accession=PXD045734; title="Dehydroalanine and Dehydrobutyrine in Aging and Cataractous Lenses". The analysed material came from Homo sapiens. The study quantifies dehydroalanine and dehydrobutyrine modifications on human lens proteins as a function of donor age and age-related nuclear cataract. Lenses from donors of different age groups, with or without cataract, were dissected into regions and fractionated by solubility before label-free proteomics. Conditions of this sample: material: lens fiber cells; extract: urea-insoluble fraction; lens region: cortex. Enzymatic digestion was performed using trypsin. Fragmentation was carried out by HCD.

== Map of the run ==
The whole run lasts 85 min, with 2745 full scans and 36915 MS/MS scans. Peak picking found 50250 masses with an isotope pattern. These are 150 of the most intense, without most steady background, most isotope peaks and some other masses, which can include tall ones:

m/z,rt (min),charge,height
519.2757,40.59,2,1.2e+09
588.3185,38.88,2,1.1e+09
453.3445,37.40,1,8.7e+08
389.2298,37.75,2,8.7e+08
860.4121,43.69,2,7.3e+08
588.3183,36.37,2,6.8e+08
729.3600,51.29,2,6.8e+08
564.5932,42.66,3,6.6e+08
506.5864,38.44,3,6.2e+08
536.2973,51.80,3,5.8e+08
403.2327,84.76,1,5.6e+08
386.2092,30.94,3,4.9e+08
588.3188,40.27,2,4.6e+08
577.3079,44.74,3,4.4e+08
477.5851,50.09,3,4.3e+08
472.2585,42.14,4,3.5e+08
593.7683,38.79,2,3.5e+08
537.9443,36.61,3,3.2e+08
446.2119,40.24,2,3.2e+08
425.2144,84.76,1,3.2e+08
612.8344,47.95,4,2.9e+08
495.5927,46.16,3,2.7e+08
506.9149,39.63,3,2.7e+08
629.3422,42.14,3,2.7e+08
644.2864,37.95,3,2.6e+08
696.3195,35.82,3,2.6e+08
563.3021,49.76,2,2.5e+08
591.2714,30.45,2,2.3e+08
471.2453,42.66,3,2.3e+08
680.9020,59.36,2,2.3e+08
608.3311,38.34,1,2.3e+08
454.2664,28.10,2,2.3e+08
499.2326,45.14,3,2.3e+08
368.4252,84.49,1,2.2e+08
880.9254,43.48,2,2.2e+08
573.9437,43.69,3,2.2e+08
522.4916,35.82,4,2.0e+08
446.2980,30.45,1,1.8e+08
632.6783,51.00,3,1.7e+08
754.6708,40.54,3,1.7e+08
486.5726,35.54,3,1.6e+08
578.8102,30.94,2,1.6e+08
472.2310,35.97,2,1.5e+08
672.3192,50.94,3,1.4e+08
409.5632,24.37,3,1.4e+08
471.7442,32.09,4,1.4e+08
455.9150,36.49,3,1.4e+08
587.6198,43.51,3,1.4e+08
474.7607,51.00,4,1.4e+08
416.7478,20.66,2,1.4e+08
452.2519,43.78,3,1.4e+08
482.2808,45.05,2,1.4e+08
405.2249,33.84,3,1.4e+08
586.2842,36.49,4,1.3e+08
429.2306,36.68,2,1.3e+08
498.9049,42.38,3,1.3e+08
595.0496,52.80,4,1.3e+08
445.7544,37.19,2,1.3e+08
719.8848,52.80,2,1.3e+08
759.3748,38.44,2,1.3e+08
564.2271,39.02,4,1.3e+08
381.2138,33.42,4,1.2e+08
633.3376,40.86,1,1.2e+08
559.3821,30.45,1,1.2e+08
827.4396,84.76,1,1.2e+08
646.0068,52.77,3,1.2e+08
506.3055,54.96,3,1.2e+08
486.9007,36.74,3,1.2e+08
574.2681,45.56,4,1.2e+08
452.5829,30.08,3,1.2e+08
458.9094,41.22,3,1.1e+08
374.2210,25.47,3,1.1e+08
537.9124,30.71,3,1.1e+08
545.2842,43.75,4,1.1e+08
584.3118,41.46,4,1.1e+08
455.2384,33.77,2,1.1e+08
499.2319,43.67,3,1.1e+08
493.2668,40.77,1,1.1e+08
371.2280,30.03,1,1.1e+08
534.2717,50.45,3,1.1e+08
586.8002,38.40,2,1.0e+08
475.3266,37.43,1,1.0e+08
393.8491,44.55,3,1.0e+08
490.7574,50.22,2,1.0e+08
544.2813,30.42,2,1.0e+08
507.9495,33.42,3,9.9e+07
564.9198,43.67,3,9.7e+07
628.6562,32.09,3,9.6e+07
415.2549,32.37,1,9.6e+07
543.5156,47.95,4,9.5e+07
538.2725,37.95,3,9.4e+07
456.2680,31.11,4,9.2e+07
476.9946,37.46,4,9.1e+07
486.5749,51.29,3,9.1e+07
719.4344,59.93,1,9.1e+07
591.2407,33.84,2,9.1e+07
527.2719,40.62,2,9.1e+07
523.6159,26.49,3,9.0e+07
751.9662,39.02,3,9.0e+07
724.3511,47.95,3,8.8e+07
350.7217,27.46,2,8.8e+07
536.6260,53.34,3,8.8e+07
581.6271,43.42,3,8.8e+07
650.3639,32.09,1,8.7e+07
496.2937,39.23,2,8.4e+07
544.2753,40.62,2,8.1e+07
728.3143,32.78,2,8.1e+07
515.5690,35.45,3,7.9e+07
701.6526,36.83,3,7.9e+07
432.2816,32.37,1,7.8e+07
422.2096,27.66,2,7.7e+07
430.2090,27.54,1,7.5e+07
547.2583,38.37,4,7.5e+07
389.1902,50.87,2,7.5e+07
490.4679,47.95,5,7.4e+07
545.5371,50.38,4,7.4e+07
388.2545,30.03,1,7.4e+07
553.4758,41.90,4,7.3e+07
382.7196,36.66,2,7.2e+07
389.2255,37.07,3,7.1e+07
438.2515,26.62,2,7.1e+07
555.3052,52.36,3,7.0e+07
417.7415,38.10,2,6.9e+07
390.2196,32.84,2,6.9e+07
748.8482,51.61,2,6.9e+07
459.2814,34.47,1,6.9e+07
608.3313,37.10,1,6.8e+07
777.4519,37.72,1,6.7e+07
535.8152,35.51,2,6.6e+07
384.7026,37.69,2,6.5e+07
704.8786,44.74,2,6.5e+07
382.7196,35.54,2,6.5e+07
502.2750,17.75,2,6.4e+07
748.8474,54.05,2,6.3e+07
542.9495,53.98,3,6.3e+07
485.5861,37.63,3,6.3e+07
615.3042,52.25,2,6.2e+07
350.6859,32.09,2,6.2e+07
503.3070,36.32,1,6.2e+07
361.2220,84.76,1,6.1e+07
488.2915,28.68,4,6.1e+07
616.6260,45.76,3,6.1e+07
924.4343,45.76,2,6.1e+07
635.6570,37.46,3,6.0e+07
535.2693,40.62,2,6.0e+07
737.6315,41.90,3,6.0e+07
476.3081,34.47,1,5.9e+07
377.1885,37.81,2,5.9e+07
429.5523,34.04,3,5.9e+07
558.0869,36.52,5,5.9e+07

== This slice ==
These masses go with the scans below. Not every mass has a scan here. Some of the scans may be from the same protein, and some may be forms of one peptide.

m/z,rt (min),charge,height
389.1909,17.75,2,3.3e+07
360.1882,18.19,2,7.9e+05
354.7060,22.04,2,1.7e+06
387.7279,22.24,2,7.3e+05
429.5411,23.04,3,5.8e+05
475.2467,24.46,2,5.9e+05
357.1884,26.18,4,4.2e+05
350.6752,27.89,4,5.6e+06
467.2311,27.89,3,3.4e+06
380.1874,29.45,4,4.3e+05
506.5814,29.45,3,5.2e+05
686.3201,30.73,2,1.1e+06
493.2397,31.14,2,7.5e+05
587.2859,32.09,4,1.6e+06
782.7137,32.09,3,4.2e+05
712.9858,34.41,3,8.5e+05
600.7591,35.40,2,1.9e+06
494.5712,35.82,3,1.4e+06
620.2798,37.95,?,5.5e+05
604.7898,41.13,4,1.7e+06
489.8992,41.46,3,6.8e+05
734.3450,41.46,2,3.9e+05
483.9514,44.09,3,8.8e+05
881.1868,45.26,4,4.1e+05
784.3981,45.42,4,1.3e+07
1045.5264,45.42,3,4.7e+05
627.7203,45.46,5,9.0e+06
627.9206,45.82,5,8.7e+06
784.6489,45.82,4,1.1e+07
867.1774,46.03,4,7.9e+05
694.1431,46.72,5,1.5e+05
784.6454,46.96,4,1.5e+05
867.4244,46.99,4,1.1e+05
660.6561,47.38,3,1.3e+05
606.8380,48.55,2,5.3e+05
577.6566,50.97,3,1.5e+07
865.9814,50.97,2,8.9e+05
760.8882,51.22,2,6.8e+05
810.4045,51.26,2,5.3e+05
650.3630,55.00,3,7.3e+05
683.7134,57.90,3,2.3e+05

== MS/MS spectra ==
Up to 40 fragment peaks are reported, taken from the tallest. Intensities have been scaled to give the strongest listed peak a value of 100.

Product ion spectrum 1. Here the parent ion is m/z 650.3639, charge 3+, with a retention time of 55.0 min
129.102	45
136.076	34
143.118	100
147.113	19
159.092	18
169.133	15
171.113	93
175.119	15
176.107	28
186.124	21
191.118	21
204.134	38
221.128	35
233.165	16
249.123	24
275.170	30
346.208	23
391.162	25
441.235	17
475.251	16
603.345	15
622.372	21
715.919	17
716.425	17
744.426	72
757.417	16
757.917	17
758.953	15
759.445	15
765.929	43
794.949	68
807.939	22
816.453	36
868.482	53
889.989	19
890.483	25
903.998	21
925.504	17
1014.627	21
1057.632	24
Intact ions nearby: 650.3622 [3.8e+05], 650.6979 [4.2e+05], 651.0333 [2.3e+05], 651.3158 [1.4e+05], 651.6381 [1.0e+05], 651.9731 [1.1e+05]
What each peak is: 147.113 y1 +K | 204.134 y2 +G | 275.170 y3 +A | 346.208 y4 +A | 475.251 y5 +E | 603.345 y6 +K | 716.425 y7 +I | 1057.632 y10 +GK[Carbamyl]L | 765.929 y15++ | 816.453 y16++ +T | 889.989 y17++ +F | 925.504 y18++ +A | 171.113 b2 +VA | 129.102 y1-H2O | 186.124 y2-H2O | 757.417 y15-NH3++ | 807.939 y16-NH3++ | 143.118 a2 | 221.128 int. FT-CO | 249.123 int. FT | 757.917 y15-NH3++ isotope
Best hit: VAFTGSTEVGK[Carbamyl]LIKEAAGK
Estimated probability: 50%
Lower-ranked matches: [Carbamyl]-VAFTGSTEVGKLIKEAAGK - 10%
Same sequence; the site is what is uncertain.
From: Aldehyde dehydrogenase 1A1 (ALDH1A1, P00352), if the peptide is right

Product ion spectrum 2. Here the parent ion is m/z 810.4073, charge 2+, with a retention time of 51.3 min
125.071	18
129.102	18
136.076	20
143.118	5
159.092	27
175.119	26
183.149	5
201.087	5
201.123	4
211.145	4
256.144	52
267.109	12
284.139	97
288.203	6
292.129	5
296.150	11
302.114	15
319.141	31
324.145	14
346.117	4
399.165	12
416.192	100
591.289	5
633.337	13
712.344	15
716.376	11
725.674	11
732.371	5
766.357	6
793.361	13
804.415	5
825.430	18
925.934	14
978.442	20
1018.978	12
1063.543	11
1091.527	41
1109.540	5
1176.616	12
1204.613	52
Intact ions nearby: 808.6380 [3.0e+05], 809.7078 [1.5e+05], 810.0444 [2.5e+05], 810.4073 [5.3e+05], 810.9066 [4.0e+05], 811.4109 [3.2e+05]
What each peak is: 319.141 y2 +WN | 416.192 y3 +P | 267.109 b2 +HE | 633.337 b6 | 793.361 b7 +C[Carbamidomethyl] | 978.442 b9 +GQ | 1091.527 b10 +I | 1204.613 b11 +I | 302.114 y2-NH3 | 399.165 y3-NH3 | 1176.616 a11 | 183.149 int. PI-CO | 211.145 int. PI | 256.144 int. PW-CO | 284.139 int. PW | 346.117 int. C[Carbamidomethyl]GQ | 159.092 imm W
Best hit: HEPIGVC[Carbamidomethyl]GQIIPWN
Estimated probability: 99%
Lower-ranked matches: none found
From: Aldehyde dehydrogenase 1A1 (ALDH1A1, P00352) (or a close relative)

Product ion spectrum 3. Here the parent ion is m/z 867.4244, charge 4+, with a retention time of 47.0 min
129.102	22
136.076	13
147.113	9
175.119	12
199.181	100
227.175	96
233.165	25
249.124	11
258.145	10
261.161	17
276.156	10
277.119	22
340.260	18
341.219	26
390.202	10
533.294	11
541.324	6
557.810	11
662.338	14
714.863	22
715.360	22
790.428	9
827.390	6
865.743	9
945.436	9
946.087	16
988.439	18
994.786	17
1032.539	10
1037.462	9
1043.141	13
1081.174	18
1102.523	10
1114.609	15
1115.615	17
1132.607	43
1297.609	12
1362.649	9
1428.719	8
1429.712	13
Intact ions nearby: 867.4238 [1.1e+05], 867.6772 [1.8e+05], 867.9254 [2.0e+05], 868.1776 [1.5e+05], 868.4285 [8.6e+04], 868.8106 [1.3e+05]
What each peak is: 147.113 y1 +K | 276.156 y2 +E | 533.294 y5 +TGV | 662.338 y6 +E | 790.428 y7 +K | 1114.609 y10 +PNL | 557.810 y10++ | 1428.719 y13 +GPC[Carbamidomethyl] | 714.863 y13++ | 1102.523 y20++ | 1297.609 y23++ +N[Deamidated]FQ | 1043.141 y27+++ | 227.175 b2 +II | 340.260 b3 +I | 129.102 y1-H2O | 258.145 y2-H2O | 199.181 a2 | 233.165 int. IF-CO | 249.124 int. FE-CO | 261.161 int. IF | 277.119 int. FE | 390.202 int. IFE | 715.360 y13++ isotope | 1115.615 y10 isotope | 1429.712 y13 isotope
Best hit: IIIFEQEN[Deamidated]FQGHSHELN[Deamidated]GPC[Carbamidomethyl]PNLKETGVEK
Estimated probability: 40%
Lower-ranked matches: IIIFEQENFQGHSHELN[Deamidated]GPC[Carbamidomethyl]PNLKETGVEK with an M+1 precursor - 20%; IIIFEQENFQ[Deamidated]GHSHELN[Deamidated]GPC[Carbamidomethyl]PNLKETGVEK - 20%; IIIFEQ[Deamidated]ENFQGHSHELN[Deamidated]GPC[Carbamidomethyl]PNLKETGVEK - 5%
From: Beta-crystallin B2 (CRYBB2, P43320)

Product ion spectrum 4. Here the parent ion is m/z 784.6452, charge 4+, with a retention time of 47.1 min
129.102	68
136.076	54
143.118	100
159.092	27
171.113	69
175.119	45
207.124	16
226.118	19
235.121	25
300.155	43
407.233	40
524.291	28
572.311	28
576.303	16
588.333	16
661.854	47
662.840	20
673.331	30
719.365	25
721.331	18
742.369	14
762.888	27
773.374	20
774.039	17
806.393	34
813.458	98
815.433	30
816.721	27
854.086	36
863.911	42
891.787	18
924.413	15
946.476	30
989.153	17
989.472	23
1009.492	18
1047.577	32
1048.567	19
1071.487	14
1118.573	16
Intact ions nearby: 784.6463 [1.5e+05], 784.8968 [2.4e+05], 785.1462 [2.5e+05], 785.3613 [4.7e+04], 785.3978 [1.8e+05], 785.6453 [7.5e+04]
What each peak is: 175.119 y1 +R | 813.458 y7 | 407.233 y7++ | 1047.577 y9 +PH | 524.291 y9++ | 661.854 y12++ +FGA | 719.365 y13++ +D | 863.911 y16++ +DSS | 673.331 y18+++ +YK | 773.374 y21+++ +KGD | 854.086 y23+++ +LE | 891.787 y24+++ +L | 989.153 y26+++ +Q[Deamidated]Y | 171.113 b2 +GL | 300.155 b3 +Q[Deamidated] | 576.303 b5 +YL | 1118.573 b10 | 762.888 b13++ +YKD | 806.393 b14++ +S | 143.118 a2 | 207.124 int. PH-CO | 226.118 int. PQ | 235.121 int. PH | 136.076 imm Y
Best hit: GLQ[Deamidated]YLLEKGDYKDSSDFGAPHPQVQSVR
Estimated probability: 99%
Lower-ranked matches: none found
From: Beta-crystallin B2 (CRYBB2, P43320)

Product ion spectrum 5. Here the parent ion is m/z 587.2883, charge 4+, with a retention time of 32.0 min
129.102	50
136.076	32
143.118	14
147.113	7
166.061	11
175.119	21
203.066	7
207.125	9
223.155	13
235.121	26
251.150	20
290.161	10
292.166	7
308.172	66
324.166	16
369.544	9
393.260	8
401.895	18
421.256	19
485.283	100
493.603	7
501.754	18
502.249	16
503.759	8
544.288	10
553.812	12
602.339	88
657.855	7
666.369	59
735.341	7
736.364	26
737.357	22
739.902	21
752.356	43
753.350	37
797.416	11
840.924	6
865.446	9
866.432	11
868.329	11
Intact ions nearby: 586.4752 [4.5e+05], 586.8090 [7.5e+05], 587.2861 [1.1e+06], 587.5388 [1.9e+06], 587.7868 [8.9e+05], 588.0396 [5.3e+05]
What each peak is: 175.119 y1 +R | 485.283 y8++ | 553.812 y9++ +H | 369.544 y9+++ | 602.339 y10++ +P | 401.895 y10+++ | 666.369 y12++ +GA | 739.902 y13++ +F | 493.603 y13+++ | 797.416 y14++ +D | 840.924 y15++ +S | 868.329 b8 | 657.855 y12-NH3++ | 203.066 int. DS | 207.125 int. PH-CO | 235.121 int. PH | 292.166 int. YK | 136.076 imm Y
Best hit: GDYKDSSDFGAPHPQVQSVRR
Estimated probability: 90%
Lower-ranked matches: none found
From: Beta-crystallin B2 (CRYBB2, P43320)

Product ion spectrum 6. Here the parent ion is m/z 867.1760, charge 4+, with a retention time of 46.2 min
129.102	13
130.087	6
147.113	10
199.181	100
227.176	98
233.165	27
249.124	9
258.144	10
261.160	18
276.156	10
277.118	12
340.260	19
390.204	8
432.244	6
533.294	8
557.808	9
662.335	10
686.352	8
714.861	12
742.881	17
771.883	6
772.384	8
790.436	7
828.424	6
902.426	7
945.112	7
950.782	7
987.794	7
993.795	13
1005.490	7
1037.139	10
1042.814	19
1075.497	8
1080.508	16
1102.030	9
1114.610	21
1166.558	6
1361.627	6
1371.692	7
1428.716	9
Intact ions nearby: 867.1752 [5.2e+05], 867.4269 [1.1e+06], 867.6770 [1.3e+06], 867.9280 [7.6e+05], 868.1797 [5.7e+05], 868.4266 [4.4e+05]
What each peak is: 147.113 y1 +K | 276.156 y2 +E | 432.244 y4 +GV | 533.294 y5 +T | 662.335 y6 +E | 790.436 y7 +K | 1114.610 y10 +PNL | 557.808 y10++ | 1371.692 y12 +PC[Carbamidomethyl] | 686.352 y12++ | 1428.716 y13 +G | 714.861 y13++ | 771.883 y14++ +N | 828.424 y15++ +L | 1102.030 y20++ | 1166.558 y21++ +Q[Deamidated] | 1361.627 y24++ +ENF | 950.782 y25+++ +Q | 993.795 y26+++ +E | 1042.814 y27+++ +F | 1080.508 y28+++ +I | 227.176 b2 +II | 340.260 b3 +I | 129.102 y1-H2O | 130.087 y1-NH3 | 258.144 y2-H2O | 199.181 a2 | 233.165 int. IF-CO | 249.124 int. FE-CO | 261.160 int. IF | 277.118 int. FE | 390.204 int. IFE | 772.384 y14++ isotope
Best hit: IIIFEQENFQ[Deamidated]GHSHELNGPC[Carbamidomethyl]PNLKETGVEK
Estimated probability: 60%
Lower-ranked matches: IIIFEQEN[Deamidated]FQGHSHELNGPC[Carbamidomethyl]PNLKETGVEK - 20%; IIIFEQENFQGHSHELN[Deamidated]GPC[Carbamidomethyl]PNLKETGVEK - 10%
Same sequence; the site is what is uncertain.
From: Beta-crystallin B2 (CRYBB2, P43320)

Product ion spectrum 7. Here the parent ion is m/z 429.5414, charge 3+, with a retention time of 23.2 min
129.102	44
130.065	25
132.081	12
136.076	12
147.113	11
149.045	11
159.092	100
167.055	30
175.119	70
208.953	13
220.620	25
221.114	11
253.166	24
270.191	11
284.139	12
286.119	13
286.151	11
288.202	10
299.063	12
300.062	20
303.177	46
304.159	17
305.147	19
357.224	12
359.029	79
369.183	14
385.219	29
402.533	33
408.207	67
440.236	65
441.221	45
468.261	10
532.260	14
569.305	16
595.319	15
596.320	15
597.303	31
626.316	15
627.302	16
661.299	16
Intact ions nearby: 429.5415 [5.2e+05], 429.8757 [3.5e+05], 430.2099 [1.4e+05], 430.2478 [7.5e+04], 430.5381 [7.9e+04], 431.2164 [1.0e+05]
What each peak is: 175.119 y1 +R | 303.177 y2 +Q | 440.236 y3 +H | 220.620 y3++ | 626.316 y4 +W | 270.191 b2 +IR | 385.219 b3 +D | 532.260 b4 +M[Oxidation] | 661.299 b5 +Q[Deamidated] | 286.151 y2-NH3 | 305.147 y4-NH3++ | 253.166 b2-NH3 | 597.303 b5-CH4SO | 357.224 a3 | 408.207 prec-CH4SO+++ | 159.092 imm W
Best hit: IRDM[Oxidation]Q[Deamidated]WHQR
Estimated probability: 95%
Lower-ranked matches: none found
From: Beta-crystallin B2 (CRYBB2, P43320)

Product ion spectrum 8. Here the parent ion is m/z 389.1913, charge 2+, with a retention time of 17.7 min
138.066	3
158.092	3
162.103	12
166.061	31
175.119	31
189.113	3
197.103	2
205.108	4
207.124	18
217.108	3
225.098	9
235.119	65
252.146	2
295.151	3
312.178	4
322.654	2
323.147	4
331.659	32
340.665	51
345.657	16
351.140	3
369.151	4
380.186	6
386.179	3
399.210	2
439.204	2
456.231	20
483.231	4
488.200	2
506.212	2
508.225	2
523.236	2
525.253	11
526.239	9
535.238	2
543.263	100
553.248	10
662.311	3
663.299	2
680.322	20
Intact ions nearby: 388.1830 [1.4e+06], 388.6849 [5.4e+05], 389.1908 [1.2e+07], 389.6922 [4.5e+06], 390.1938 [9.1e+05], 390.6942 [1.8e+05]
What each peak is: 175.119 y1 +R | 312.178 y2 +H | 399.210 y3 +S | 543.263 y5 +GS | 680.322 y6 +H | 340.665 y6++ | 235.119 b2 +PH | 158.092 y1-NH3 | 295.151 y2-NH3 | 525.253 y5-H2O | 526.239 y5-NH3 | 662.311 y6-H2O | 663.299 y6-NH3 | 331.659 y6-H2O++ | 217.108 b2-H2O | 207.124 a2 | 380.186 prec-H2O++ | 197.103 int. SH-CO | 225.098 int. SH | 369.151 int. HGSS
Best hit: PHGSSHR
Estimated probability: 75%
Lower-ranked matches: none found

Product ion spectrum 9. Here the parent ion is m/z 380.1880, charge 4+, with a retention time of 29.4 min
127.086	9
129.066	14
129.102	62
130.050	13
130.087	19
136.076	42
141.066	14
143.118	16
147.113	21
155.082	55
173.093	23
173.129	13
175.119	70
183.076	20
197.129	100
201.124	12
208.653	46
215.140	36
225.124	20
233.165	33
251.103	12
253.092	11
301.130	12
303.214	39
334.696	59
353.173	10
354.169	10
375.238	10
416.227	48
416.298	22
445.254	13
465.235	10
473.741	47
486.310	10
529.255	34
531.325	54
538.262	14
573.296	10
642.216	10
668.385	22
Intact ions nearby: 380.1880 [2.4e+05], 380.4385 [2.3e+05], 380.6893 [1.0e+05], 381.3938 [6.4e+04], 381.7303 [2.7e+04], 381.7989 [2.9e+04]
What each peak is: 175.119 y1 +R | 303.214 y2 +K | 416.298 y3 +I | 208.653 y3++ | 531.325 y4 +D | 668.385 y5 +H | 334.696 y5++ | 416.227 y6++ +Y | 473.741 y7++ +N[Deamidated] | 538.262 y8++ +E | 529.255 y8-H2O++ | 225.124 b2-H2O | 354.169 b3-H2O | 215.140 a2 | 253.092 int. HD | 301.130 int. YH | 136.076 imm Y
Best hit: ELEAEN[Deamidated]YHDIKR
Estimated probability: 99%
Lower-ranked matches: none found
From: Spectrin beta chain, non-erythrocytic 1 (SPTBN1, Q01082)

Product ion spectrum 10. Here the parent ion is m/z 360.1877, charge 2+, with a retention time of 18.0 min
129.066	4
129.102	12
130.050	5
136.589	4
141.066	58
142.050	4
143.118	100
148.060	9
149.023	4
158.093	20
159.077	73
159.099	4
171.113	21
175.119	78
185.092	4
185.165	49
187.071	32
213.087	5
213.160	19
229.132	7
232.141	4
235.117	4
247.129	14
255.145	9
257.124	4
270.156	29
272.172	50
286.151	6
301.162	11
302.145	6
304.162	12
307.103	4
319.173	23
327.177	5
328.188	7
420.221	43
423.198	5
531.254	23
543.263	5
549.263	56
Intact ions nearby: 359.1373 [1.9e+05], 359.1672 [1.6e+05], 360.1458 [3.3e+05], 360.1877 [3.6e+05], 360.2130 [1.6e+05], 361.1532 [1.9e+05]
What each peak is: 175.119 y1 +R | 319.173 y3 +GS | 420.221 y4 +T | 549.263 y5 +E | 171.113 b2 +GL | 158.093 y1-NH3 | 301.162 y3-H2O | 302.145 y3-NH3 | 531.254 y5-H2O | 143.118 a2 | 141.066 int. TG-H2O | 159.077 int. TG
Best hit: GLETGSR
Estimated probability: 98%
Lower-ranked matches: none found
From: 4-hydroxyphenylpyruvate dioxygenase (HPD, P32754)

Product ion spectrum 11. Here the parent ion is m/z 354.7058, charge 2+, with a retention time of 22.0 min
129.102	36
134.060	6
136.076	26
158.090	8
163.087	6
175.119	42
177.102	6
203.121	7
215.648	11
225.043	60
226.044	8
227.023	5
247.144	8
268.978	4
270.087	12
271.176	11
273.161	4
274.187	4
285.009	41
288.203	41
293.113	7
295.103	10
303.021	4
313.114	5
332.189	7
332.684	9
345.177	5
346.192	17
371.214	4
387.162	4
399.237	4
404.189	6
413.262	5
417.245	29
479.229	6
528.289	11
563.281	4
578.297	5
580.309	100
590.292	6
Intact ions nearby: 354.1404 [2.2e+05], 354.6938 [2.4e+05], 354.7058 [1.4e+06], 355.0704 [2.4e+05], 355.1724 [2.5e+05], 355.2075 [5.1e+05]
What each peak is: 580.309 y6 | 129.102 y1-H2O | 563.281 y6-NH3 | 346.192 prec-NH3++
Best hit: KASAFGK
Estimated probability: 25%
Lower-ranked matches: none found
From: Filaggrin (FLG, P20930), a common contaminant, if the peptide is right

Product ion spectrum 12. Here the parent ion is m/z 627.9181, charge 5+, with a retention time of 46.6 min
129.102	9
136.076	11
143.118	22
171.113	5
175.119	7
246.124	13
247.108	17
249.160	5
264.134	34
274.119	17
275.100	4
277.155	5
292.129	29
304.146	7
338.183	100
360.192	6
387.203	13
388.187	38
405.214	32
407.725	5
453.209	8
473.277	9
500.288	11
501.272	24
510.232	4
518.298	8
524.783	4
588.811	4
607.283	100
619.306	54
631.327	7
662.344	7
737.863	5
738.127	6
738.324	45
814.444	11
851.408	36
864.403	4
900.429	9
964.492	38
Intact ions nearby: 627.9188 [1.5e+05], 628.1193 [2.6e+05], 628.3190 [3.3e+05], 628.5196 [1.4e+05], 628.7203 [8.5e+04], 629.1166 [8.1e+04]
What each peak is: 175.119 y1 +R | 814.444 y7 | 407.725 y7++ | 524.783 y9++ +PH | 588.811 y11++ +GA | 662.344 y12++ +F | 864.403 y16++ | 619.306 y17+++ +K | 171.113 b2 +GL | 473.277 b8++ | 143.118 a2 | 136.076 imm Y
Best hit: GLQYLLEKGDYKDSSDFGAPHPQVQ[Deamidated]SVR
Estimated probability: 40%
Lower-ranked matches: GLQYLLEKGDYKDSSDFGAPHPQ[Deamidated]VQSVR - 40%
Same sequence; the site is what is uncertain.
From: Beta-crystallin B2 (CRYBB2, P43320), if the peptide is right

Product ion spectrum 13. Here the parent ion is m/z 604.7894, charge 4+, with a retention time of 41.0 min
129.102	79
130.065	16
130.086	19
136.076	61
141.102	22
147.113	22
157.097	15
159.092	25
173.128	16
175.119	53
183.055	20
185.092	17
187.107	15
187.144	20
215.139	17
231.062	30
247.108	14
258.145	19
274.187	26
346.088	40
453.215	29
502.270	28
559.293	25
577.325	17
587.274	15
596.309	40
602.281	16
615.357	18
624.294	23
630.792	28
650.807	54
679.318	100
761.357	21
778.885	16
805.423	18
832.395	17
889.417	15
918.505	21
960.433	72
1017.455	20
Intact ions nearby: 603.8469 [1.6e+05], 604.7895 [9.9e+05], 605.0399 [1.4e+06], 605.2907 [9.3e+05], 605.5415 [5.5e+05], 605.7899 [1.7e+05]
What each peak is: none made
Best hit: none found

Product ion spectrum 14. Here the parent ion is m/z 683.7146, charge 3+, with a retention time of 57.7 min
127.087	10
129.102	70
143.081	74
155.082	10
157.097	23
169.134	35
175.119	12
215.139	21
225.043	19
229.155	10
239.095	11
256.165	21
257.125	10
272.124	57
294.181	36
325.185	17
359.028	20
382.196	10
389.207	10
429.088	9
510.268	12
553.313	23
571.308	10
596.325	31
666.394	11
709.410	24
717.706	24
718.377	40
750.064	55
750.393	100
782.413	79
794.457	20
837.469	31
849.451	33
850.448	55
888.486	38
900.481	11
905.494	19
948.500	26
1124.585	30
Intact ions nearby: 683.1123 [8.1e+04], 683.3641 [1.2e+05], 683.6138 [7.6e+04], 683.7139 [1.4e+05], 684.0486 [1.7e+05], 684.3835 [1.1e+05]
What each peak is: 294.181 y2 +FK | 596.325 y4 +MK[Carbamyl] | 709.410 y5 +I | 837.469 y6 +Q | 571.308 b5 | 888.486 b8 +IFG | 129.102 y1-H2O | 948.500 y7-NH3
Best hit: IAKEEIFGPVQQIMK[Carbamyl]FK
Estimated probability: 40%
Lower-ranked matches: none found
From: Aldehyde dehydrogenase 1A1 (ALDH1A1, P00352), if the peptide is right

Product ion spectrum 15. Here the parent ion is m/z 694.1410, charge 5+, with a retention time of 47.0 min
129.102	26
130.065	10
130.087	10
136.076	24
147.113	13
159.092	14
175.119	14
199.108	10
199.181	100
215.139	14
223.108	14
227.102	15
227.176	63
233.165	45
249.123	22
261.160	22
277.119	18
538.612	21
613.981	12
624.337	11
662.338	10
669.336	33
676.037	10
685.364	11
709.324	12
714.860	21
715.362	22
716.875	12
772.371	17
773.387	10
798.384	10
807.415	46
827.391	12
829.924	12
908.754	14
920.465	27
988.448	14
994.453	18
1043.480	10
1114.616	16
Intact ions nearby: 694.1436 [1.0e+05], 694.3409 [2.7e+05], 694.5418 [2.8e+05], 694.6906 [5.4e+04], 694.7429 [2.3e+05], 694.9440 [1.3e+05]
What each peak is: 147.113 y1 +K | 662.338 y6 | 1114.616 y10 | 714.860 y13++ +GPC[Carbamidomethyl] | 227.176 b2 +II | 772.371 b13++ | 129.102 y1-H2O | 130.087 y1-NH3 | 199.181 a2 | 715.362 y13++ isotope
Best hit: IIIFEQENFQGHSHELN[Deamidated]GPC[Carbamidomethyl]PNLKETGVEK with an M+1 precursor
Estimated probability: 25%
Lower-ranked matches: IIIFEQEN[Deamidated]FQGHSHELN[Deamidated]GPC[Carbamidomethyl]PNLKETGVEK - 10%; IIIFEQ[Deamidated]ENFQGHSHELN[Deamidated]GPC[Carbamidomethyl]PNLKETGVEK - 10%; IIIFEQENFQ[Deamidated]GHSHELN[Deamidated]GPC[Carbamidomethyl]PNLKETGVEK - 10%
From: Beta-crystallin B2 (CRYBB2, P43320), if the peptide is right

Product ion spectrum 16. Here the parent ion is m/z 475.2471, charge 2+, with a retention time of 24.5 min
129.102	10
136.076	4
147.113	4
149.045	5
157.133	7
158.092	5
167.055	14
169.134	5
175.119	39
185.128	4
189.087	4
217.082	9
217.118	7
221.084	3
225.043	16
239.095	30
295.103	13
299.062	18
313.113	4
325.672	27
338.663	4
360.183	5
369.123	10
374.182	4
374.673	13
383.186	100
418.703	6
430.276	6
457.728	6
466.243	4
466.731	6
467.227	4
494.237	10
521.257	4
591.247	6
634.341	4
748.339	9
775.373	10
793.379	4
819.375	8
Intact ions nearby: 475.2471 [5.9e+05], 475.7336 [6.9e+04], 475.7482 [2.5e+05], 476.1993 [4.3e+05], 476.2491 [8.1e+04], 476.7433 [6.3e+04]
What each peak is: 175.119 y1 +R | 494.237 y3 +W[Dioxidation]T | 325.672 y4++ +R | 775.373 b6 | 158.092 y1-NH3 | 466.243 prec-H2O++ | 466.731 prec-NH3++
Best hit: EGIRW[Dioxidation]TR
Estimated probability: 90%
Lower-ranked matches: none found
From: Titin (TTN, Q8WZ42)

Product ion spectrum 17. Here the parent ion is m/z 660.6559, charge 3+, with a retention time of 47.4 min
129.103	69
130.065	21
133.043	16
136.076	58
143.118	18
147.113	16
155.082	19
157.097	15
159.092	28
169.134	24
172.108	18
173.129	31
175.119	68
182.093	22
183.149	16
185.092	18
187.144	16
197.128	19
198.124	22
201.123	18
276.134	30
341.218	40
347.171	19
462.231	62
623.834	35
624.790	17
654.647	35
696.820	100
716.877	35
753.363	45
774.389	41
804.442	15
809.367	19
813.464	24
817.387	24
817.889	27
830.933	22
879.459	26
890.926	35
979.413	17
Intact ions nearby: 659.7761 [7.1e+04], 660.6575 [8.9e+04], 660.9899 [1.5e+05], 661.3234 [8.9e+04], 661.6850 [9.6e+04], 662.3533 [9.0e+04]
What each peak is: 175.119 y1 +R | 462.231 y4 +ASE | 624.790 y10++ | 696.820 y12++ +GS | 753.363 y13++ +I | 817.387 y14++ +Q | 890.926 y15++ +F | 347.171 b3 +QAF | 182.093 b2-H2O | 172.108 a2 | 654.647 prec-H2O+++ | 159.092 imm W | 817.889 y14++ isotope
Best hit: QAFQIGSPWRTMDASER
Estimated probability: 90%
Lower-ranked matches: none found
From: Aldehyde dehydrogenase 1A1 (ALDH1A1, P00352)

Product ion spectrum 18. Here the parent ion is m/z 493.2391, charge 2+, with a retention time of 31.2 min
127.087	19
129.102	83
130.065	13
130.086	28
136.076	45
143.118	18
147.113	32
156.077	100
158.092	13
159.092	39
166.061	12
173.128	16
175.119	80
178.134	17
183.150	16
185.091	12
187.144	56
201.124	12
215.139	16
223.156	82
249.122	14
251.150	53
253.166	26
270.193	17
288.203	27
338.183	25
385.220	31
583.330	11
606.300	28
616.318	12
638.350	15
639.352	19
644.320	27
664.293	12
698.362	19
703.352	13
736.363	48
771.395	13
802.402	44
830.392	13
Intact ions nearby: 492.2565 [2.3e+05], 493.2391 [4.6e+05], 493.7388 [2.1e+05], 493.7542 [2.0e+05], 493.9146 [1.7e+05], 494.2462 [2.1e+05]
What each peak is: 156.077 y1 +H | 270.193 b2 +IR | 385.220 b3 +D | 644.320 b5 +MQ | 830.392 b6 +W | 253.166 b2-NH3 | 802.402 a6 | 159.092 imm W
Best hit: IRDMQWH
Estimated probability: 90%
Lower-ranked matches: none found
From: Beta-crystallin B2 (CRYBB2, P43320)

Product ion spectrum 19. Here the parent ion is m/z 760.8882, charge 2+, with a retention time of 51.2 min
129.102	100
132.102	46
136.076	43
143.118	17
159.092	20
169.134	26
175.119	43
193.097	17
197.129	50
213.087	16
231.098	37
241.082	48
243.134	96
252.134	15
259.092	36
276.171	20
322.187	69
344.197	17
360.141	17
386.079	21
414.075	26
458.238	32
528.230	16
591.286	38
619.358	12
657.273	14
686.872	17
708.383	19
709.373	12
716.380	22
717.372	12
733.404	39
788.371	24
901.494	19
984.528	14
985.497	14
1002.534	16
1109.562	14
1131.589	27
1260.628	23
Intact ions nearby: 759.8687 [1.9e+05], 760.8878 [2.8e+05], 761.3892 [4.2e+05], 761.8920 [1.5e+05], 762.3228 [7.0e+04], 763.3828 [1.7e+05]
What each peak is: 132.102 y1 +L | 788.371 y7 | 276.171 b2 +KF | 619.358 b5 +PVF | 733.404 b6 +N | 901.494 b8 +PA | 1002.534 b9 +T | 1131.589 b10 +E | 1260.628 b11 +E | 243.134 y2-H2O | 716.380 b6-NH3 | 984.528 b9-H2O | 344.197 int. FPV | 360.141 int. TEE | 458.238 int. PVFN | 528.230 int. PATEE | 657.273 int. PATEEE
Best hit: KFPVFNPATEEEL
Estimated probability: 99%
Lower-ranked matches: none found
From: Aldehyde dehydrogenase 1A1 (ALDH1A1, P00352)

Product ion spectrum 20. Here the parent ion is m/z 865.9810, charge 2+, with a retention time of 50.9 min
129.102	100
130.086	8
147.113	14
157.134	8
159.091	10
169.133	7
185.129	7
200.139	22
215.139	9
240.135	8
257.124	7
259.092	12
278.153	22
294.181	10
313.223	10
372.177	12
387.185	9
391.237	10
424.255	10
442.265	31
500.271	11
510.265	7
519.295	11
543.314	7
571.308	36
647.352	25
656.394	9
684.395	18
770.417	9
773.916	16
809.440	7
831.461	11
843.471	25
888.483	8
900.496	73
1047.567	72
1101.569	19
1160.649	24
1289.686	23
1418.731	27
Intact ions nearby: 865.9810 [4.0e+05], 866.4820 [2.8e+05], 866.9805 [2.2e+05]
What each peak is: 147.113 y1 +K | 278.153 y2 +M | 391.237 y3 +I | 519.295 y4 +Q | 647.352 y5 +Q | 843.471 y7 +PV | 900.496 y8 +G | 1047.567 y9 +F | 1160.649 y10 +I | 1289.686 y11 +E | 1418.731 y12 +E | 773.916 y13++ +K | 809.440 y14++ +A | 185.129 b2 +IA | 313.223 b3 +K | 442.265 b4 +E | 571.308 b5 +E | 684.395 b6 +I | 831.461 b7 +F | 888.483 b8 +G | 129.102 y1-H2O | 130.086 y1-NH3 | 424.255 b4-H2O | 157.134 a2 | 543.314 a5 | 656.394 a6 | 200.139 int. AK | 257.124 int. QQ | 259.092 int. EE | 372.177 int. EEI | 387.185 int. KEE | 500.271 int. KEEI
Best hit: IAKEEIFGPVQQIMK
Estimated probability: 99%
Lower-ranked matches: none found
From: Aldehyde dehydrogenase 1A1 (ALDH1A1, P00352)

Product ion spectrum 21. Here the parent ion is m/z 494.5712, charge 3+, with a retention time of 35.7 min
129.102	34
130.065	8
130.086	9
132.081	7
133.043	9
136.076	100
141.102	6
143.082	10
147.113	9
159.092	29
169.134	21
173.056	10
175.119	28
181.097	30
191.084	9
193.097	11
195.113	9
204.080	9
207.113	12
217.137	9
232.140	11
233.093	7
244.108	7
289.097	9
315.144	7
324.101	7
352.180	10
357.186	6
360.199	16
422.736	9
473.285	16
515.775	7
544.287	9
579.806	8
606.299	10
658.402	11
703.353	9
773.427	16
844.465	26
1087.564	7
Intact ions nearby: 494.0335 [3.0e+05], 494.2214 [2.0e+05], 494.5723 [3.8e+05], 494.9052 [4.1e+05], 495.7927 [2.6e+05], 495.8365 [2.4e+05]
What each peak is: 175.119 y1 +R | 232.140 y2 +G | 360.199 y3 +Q | 473.285 y4 +I | 658.402 y5 +K[Carbamidomethyl] | 773.427 y6 +D | 844.465 y7 +A | 422.736 y7++ | 515.775 y8++ +W | 1087.564 y9 +G | 544.287 y9++ | 579.806 y10++ +A | 324.101 b2 +YC[Carbamidomethyl] | 244.108 int. GW | 289.097 int. C[Carbamidomethyl]AG | 315.144 int. AGW | 133.043 imm C(cam) | 136.076 imm Y | 159.092 imm W
Best hit: YC[Carbamidomethyl]AGWADK[Carbamidomethyl]IQGR
Estimated probability: 85%
Lower-ranked matches: none found
From: Aldehyde dehydrogenase 1A1 (ALDH1A1, P00352)

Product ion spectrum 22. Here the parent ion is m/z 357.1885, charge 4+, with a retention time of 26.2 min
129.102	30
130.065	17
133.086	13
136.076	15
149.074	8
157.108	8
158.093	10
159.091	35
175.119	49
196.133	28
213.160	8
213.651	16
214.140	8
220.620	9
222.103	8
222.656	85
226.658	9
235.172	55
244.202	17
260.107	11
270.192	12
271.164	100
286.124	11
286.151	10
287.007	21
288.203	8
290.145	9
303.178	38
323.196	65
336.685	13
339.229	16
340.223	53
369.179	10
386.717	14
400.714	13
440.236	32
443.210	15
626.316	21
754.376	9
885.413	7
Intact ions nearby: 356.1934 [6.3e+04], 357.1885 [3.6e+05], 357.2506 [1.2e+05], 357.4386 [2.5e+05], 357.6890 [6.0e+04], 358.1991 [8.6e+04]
Against scan 7, the neutral mass is about 139.12 Da heavier. The peaks in common include that scan's y1, y2, y3, y3++ and y4.
What each peak is: 175.119 y1 +R | 303.178 y2 +Q | 440.236 y3 +H | 220.620 y3++ | 626.316 y4 +W | 754.376 y5 +Q | 885.413 y6 +M | 443.210 y6++ | 270.192 b2 +RI | 213.651 b3++ +R | 271.164 b4++ +D | 336.685 b5++ +M | 400.714 b6++ +Q | 157.108 y1-H2O | 158.093 y1-NH3 | 286.151 y2-NH3 | 369.179 y5-NH3++ | 260.107 int. MQ | 159.091 imm W
Best hit: RIRDMQWHQR
Estimated probability: 99%
Lower-ranked matches: none found
From: Beta-crystallin B2 (CRYBB2, P43320)

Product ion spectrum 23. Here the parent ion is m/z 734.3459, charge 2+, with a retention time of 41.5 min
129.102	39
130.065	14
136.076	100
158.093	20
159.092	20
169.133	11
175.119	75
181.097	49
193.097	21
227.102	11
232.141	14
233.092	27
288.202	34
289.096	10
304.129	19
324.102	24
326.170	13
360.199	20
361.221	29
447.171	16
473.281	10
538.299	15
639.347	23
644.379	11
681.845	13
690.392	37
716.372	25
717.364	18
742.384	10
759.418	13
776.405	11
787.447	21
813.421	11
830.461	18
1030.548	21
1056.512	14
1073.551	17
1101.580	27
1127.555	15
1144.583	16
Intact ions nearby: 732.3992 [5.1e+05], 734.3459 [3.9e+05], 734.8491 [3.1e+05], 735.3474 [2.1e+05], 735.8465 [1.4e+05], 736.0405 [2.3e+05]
Relative to scan 21, the neutral mass is about 14.01 Da lighter. Recurring here: that scan's b2, y1, y2, y3 and y4. Moved by the same mass: that scan's y5 to 644.379, y6 to 759.418, y7 to 830.461, y9 to 1073.551.
What each peak is: 175.119 y1 +R | 232.141 y2 +G | 360.199 y3 +Q | 473.281 y4 +I | 644.379 y5 +K[Carbamyl] | 759.418 y6 +D | 830.461 y7 +A | 1073.551 y9 +GW | 1144.583 y10 +A | 324.102 b2 +YC[Carbamidomethyl] | 158.093 y1-NH3 | 742.384 y6-NH3 | 813.421 y7-NH3 | 1056.512 y9-NH3 | 1127.555 y10-NH3 | 289.096 int. C[Carbamidomethyl]AG | 136.076 imm Y | 159.092 imm W
Best hit: YC[Carbamidomethyl]AGWADK[Carbamyl]IQGR
Estimated probability: 90%
Lower-ranked matches: none found
From: Aldehyde dehydrogenase 1A1 (ALDH1A1, P00352)

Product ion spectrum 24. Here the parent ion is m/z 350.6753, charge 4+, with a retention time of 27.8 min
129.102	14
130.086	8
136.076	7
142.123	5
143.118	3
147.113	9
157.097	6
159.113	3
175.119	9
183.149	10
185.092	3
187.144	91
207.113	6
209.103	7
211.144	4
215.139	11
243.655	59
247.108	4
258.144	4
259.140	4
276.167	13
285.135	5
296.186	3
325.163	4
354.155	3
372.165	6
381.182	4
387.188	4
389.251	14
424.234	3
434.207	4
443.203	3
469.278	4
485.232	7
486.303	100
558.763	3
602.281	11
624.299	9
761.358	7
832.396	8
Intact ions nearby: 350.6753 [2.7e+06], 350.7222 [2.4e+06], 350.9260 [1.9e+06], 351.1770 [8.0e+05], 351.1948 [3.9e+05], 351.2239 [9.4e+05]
What each peak is: 147.113 y1 +K | 624.299 y5 | 761.358 y6 +H | 381.182 y6++ | 832.396 y7 +A | 485.232 y8++ +H | 558.763 y9++ +F | 602.281 y10++ +S | 434.207 y11+++ +P | 129.102 y1-H2O | 130.086 y1-NH3 | 258.144 y2-H2O | 387.188 y3-NH3 | 136.076 imm Y
Best hit: VPSFHAHGYQEK
Estimated probability: 99%
Lower-ranked matches: none found
From: Beta-crystallin B2 (CRYBB2, P43320)

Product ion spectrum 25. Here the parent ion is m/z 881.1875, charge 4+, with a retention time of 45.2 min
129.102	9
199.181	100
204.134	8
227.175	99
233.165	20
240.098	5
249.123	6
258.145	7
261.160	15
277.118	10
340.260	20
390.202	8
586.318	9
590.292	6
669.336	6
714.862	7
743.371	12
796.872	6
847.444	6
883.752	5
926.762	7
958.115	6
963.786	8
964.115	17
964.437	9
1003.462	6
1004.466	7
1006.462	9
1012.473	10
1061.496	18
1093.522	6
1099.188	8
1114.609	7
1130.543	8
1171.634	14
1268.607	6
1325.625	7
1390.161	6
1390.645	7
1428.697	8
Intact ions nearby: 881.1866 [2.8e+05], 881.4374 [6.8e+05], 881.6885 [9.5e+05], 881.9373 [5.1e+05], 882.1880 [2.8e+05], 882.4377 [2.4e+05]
What each peak is: 847.444 y7 | 1171.634 y10 +PNL | 586.318 y10++ | 1428.697 y12 +PC[Carbamidomethyl] | 714.862 y12++ | 743.371 y13++ +G | 1130.543 y20++ | 883.752 y23+++ +NFQ | 926.762 y24+++ +E | 1012.473 y26+++ +EQ | 1061.496 y27+++ +F | 1099.188 y28+++ +I | 227.175 b2 +II | 340.260 b3 +I | 129.102 y1-H2O | 258.145 y2-H2O | 1093.522 y19-NH3++ | 199.181 a2 | 233.165 int. IF-CO | 249.123 int. FE-CO | 261.160 int. IF | 277.118 int. FE | 390.202 int. IFE
Best hit: IIIFEQENFQGHSHELNGPC[Carbamidomethyl]PNLK[Carbamidomethyl]ETGVEK
Estimated probability: 25%
Lower-ranked matches: IIIFEQENFQGHSHELNGPC[Carbamidomethyl]PNLKE[Carbamidomethyl]TGVEK - 10%
Same sequence; the site is what is uncertain.
From: Beta-crystallin B2 (CRYBB2, P43320), if the peptide is right

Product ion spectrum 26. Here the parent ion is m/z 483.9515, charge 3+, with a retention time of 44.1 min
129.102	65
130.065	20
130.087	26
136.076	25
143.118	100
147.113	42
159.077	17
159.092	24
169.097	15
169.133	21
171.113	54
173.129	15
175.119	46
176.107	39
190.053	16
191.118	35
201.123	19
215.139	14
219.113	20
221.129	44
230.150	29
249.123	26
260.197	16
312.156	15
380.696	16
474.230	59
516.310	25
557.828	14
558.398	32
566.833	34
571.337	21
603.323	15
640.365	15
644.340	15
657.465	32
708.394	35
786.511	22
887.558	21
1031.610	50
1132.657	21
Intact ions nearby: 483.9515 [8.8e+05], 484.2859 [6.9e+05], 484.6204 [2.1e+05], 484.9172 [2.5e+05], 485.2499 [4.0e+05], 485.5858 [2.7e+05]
What each peak is: 147.113 y1 +K | 260.197 y2 +I | 558.398 y5 +GKL | 657.465 y6 +V | 786.511 y7 +E | 887.558 y8 +T | 1031.610 y10 +GS | 516.310 y10++ | 1132.657 y11 +T | 566.833 y11++ | 640.365 y12++ +F | 171.113 b2 +VA | 129.102 y1-H2O | 130.087 y1-NH3 | 557.828 y11-H2O++ | 143.118 a2 | 159.077 int. TG | 191.118 int. AF-CO | 219.113 int. AF | 221.129 int. FT-CO | 249.123 int. FT
Best hit: VAFTGSTEVGKLIK
Estimated probability: 99%
Lower-ranked matches: none found
From: Aldehyde dehydrogenase 1A1 (ALDH1A1, P00352)

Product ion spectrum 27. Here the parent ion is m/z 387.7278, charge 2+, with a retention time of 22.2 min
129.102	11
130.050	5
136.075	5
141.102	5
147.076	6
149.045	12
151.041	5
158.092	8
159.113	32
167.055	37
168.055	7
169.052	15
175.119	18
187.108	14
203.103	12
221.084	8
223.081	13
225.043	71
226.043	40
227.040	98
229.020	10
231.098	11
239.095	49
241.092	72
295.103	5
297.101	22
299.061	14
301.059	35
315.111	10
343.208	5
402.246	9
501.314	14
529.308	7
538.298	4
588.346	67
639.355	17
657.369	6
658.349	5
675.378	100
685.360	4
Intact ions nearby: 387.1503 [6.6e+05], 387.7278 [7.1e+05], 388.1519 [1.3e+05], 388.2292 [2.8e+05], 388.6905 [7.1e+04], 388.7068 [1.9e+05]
What each peak is: 147.076 y1 +Q | 402.246 y3 +RV | 501.314 y4 +V | 588.346 y5 +S | 675.378 y6 +S | 187.108 b2 +VS | 529.308 b5 +SVR | 130.050 y1-NH3 | 657.369 y6-H2O | 658.349 y6-NH3 | 159.113 a2 | 343.208 int. SVR
Best hit: VSSVRVQ
Estimated probability: 99%
Lower-ranked matches: none found
From: Beta-crystallin B2 (CRYBB2, P43320)

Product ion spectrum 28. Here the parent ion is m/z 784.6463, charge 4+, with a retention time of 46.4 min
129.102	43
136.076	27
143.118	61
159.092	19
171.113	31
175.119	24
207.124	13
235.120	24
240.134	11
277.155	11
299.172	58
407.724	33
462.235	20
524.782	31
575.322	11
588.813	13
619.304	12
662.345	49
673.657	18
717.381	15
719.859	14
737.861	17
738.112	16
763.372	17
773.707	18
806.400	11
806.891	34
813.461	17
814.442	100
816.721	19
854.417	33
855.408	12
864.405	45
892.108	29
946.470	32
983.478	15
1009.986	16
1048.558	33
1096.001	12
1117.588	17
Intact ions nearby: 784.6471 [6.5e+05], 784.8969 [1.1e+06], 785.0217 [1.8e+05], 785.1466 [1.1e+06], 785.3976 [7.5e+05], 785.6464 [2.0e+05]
What each peak is: 175.119 y1 +R | 717.381 y6 | 814.442 y7 +P | 407.724 y7++ | 1048.558 y9 +PH | 524.782 y9++ | 588.813 y11++ +GA | 662.345 y12++ +F | 719.859 y13++ +D | 763.372 y14++ +S | 806.891 y15++ +S | 864.405 y16++ +D | 619.304 y17+++ +K | 1009.986 y18++ +Y | 673.657 y18+++ | 1096.001 y20++ +GD | 773.707 y21+++ +K | 816.721 y22+++ +E | 854.417 y23+++ +L | 892.108 y24+++ +L | 946.470 y25+++ +Y | 171.113 b2 +GL | 299.172 b3 +Q | 462.235 b4 +Y | 575.322 b5 +L | 1117.588 b10 | 855.408 y16-H2O++ | 143.118 a2 | 207.124 int. PH-CO | 235.120 int. PH | 277.155 int. YL | 136.076 imm Y
Best hit: GLQYLLEKGDYKDSSDFGAPHPQVQ[Deamidated]SVR
Estimated probability: 50%
Lower-ranked matches: GLQYLLEKGDYKDSSDFGAPHPQ[Deamidated]VQSVR - 45%
Same sequence; the site is what is uncertain.
From: Beta-crystallin B2 (CRYBB2, P43320)

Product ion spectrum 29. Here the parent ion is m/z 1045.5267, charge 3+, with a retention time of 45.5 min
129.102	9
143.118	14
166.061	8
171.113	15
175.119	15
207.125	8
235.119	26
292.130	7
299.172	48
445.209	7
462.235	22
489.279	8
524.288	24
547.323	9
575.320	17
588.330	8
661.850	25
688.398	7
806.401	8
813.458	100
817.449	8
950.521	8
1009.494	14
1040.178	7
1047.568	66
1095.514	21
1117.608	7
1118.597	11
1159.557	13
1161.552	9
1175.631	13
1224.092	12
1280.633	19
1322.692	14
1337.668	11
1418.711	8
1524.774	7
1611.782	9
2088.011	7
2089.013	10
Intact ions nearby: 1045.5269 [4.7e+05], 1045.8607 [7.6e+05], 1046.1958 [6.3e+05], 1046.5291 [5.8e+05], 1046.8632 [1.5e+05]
Compared with scan 4, this peptide measures about 0.99 Da lighter. The peaks in common include scan 4's b2, y1, y7, y9, y9++ and y12++. Moved by the same mass: that scan's b5 to 575.320.
What each peak is: 175.119 y1 +R | 489.279 y4 +QSV | 813.458 y7 +PQV | 950.521 y8 +H | 1047.568 y9 +P | 524.288 y9++ | 1118.597 y10 +A | 1175.631 y11 +G | 1322.692 y12 +F | 661.850 y12++ | 1524.774 y14 +SD | 1611.782 y15 +S | 806.401 y15++ | 1009.494 y18++ +YKD | 1095.514 y20++ +GD | 1159.557 y21++ +K | 1224.092 y22++ +E | 1418.711 y25++ +YLL | 171.113 b2 +GL | 299.172 b3 +Q | 462.235 b4 +Y | 575.320 b5 +L | 688.398 b6 +L | 817.449 b7 +E | 1117.608 b10 +KGD | 1280.633 b11 +Y | 2088.011 b19 | 1161.552 b21++ +PH | 445.209 b4-NH3 | 143.118 a2 | 547.323 a5 | 207.125 int. PH-CO | 235.119 int. PH | 292.130 int. QY | 2089.013 b19 isotope
Best hit: GLQYLLEKGDYKDSSDFGAPHPQVQSVR
Estimated probability: 99%
Lower-ranked matches: none found
From: Beta-crystallin B2 (CRYBB2, P43320)

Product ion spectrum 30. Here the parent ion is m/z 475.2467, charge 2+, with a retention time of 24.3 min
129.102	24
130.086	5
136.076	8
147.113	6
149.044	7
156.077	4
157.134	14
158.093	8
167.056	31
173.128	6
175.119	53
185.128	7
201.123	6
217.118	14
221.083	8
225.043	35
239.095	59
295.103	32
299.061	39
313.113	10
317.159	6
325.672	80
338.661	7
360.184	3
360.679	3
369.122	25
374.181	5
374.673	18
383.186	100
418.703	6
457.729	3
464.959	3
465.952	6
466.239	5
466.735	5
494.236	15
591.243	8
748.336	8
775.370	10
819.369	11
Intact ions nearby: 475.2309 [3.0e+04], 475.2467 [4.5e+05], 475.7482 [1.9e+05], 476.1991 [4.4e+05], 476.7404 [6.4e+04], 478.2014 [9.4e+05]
The same precursor as scan 16 and at about the same time. Recurring here: scan 16's b6, y1, y3 and y4++.
What each peak is: 175.119 y1 +R | 494.236 y3 +W[Dioxidation]T | 325.672 y4++ +R | 775.370 b6 | 158.093 y1-NH3 | 317.159 y4-NH3++ | 466.239 prec-H2O++ | 466.735 prec-NH3++
Best hit: EGIRW[Dioxidation]TR
Estimated probability: 90%
Lower-ranked matches: none found
From: Titin (TTN, Q8WZ42)

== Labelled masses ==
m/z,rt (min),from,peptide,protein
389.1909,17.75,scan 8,PHGSSHR (uncertain),-
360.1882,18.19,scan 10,GLETGSR,HPD
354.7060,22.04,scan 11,KASAFGK (only a guess),"FLG, a contaminant, if the peptide is right"
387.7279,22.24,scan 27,VSSVRVQ,CRYBB2
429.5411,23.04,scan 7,IRDM[Oxidation]Q[Deamidated]WHQR,CRYBB2
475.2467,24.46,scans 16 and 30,EGIRW[Dioxidation]TR,TTN
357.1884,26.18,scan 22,RIRDMQWHQR,CRYBB2
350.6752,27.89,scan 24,VPSFHAHGYQEK,CRYBB2
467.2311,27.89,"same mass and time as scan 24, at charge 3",VPSFHAHGYQEK,CRYBB2
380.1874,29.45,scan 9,ELEAEN[Deamidated]YHDIKR,SPTBN1
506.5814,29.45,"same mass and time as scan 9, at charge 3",ELEAEN[Deamidated]YHDIKR,SPTBN1
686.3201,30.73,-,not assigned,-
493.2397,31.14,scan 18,IRDMQWH,CRYBB2
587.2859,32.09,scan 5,GDYKDSSDFGAPHPQVQSVRR,CRYBB2
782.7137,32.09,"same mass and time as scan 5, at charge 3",GDYKDSSDFGAPHPQVQSVRR,CRYBB2
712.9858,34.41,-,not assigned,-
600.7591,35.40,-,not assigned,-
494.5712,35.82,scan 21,YC[Carbamidomethyl]AGWADK[Carbamidomethyl]IQGR,ALDH1A1
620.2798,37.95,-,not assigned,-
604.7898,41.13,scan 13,not assigned,-
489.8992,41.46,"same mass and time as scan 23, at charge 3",YC[Carbamidomethyl]AGWADK[Carbamyl]IQGR,ALDH1A1
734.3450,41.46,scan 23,YC[Carbamidomethyl]AGWADK[Carbamyl]IQGR,ALDH1A1
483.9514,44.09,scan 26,VAFTGSTEVGKLIK,ALDH1A1
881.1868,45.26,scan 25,IIIFEQENFQGHSHELNGPC[Carbamidomethyl]PNLK[Carbamidomethyl]ETGVEK (only a guess),"CRYBB2, if the peptide is right"
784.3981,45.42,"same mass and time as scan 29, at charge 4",GLQYLLEKGDYKDSSDFGAPHPQVQSVR,CRYBB2
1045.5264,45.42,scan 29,GLQYLLEKGDYKDSSDFGAPHPQVQSVR,CRYBB2
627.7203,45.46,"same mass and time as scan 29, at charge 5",GLQYLLEKGDYKDSSDFGAPHPQVQSVR,CRYBB2
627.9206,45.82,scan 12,GLQYLLEKGDYKDSSDFGAPHPQVQ[Deamidated]SVR (only a guess),"CRYBB2, if the peptide is right"
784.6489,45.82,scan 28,GLQYLLEKGDYKDSSDFGAPHPQVQ[Deamidated]SVR (site uncertain),CRYBB2
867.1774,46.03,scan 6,IIIFEQENFQ[Deamidated]GHSHELNGPC[Carbamidomethyl]PNLKETGVEK (site uncertain),CRYBB2
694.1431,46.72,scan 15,IIIFEQENFQGHSHELN[Deamidated]GPC[Carbamidomethyl]PNLKETGVEK with an M+1 precursor (only a guess),"CRYBB2, if the peptide is right"
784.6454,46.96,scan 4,GLQ[Deamidated]YLLEKGDYKDSSDFGAPHPQVQSVR,CRYBB2
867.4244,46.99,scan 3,IIIFEQEN[Deamidated]FQGHSHELN[Deamidated]GPC[Carbamidomethyl]PNLKETGVEK (modification uncertain),CRYBB2
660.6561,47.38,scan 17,QAFQIGSPWRTMDASER,ALDH1A1
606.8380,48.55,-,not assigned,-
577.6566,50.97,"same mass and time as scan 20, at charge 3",IAKEEIFGPVQQIMK,ALDH1A1
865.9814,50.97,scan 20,IAKEEIFGPVQQIMK,ALDH1A1
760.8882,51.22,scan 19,KFPVFNPATEEEL,ALDH1A1
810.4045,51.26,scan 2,HEPIGVC[Carbamidomethyl]GQIIPWN,ALDH1A1 (or a close relative)
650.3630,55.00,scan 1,VAFTGSTEVGK[Carbamyl]LIKEAAGK (uncertain),"ALDH1A1, if the peptide is right"
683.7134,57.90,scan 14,IAKEEIFGPVQQIMK[Carbamyl]FK (only a guess),"ALDH1A1, if the peptide is right"

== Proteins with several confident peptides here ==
- Scans 2, 17, 19, 20, 21, 23 and 26: 6 peptides of Aldehyde dehydrogenase 1A1 (ALDH1A1, P00352). These scans cover residues 37-49, 69-85, 132-143, 157-170, 242-255 and 396-410 of its 501 residues. 1 of the peptides could also come from a close relative. Scans 1 and 14 may belong here too.
- Scans 3, 4, 5, 6, 7, 18, 22, 24, 27, 28 and 29: 8 peptides of Beta-crystallin B2 (CRYBB2, P43320). These scans cover residues 19-48, 129-147 and 161-198 of its 205 residues. Scans 12, 15 and 25 may belong here too.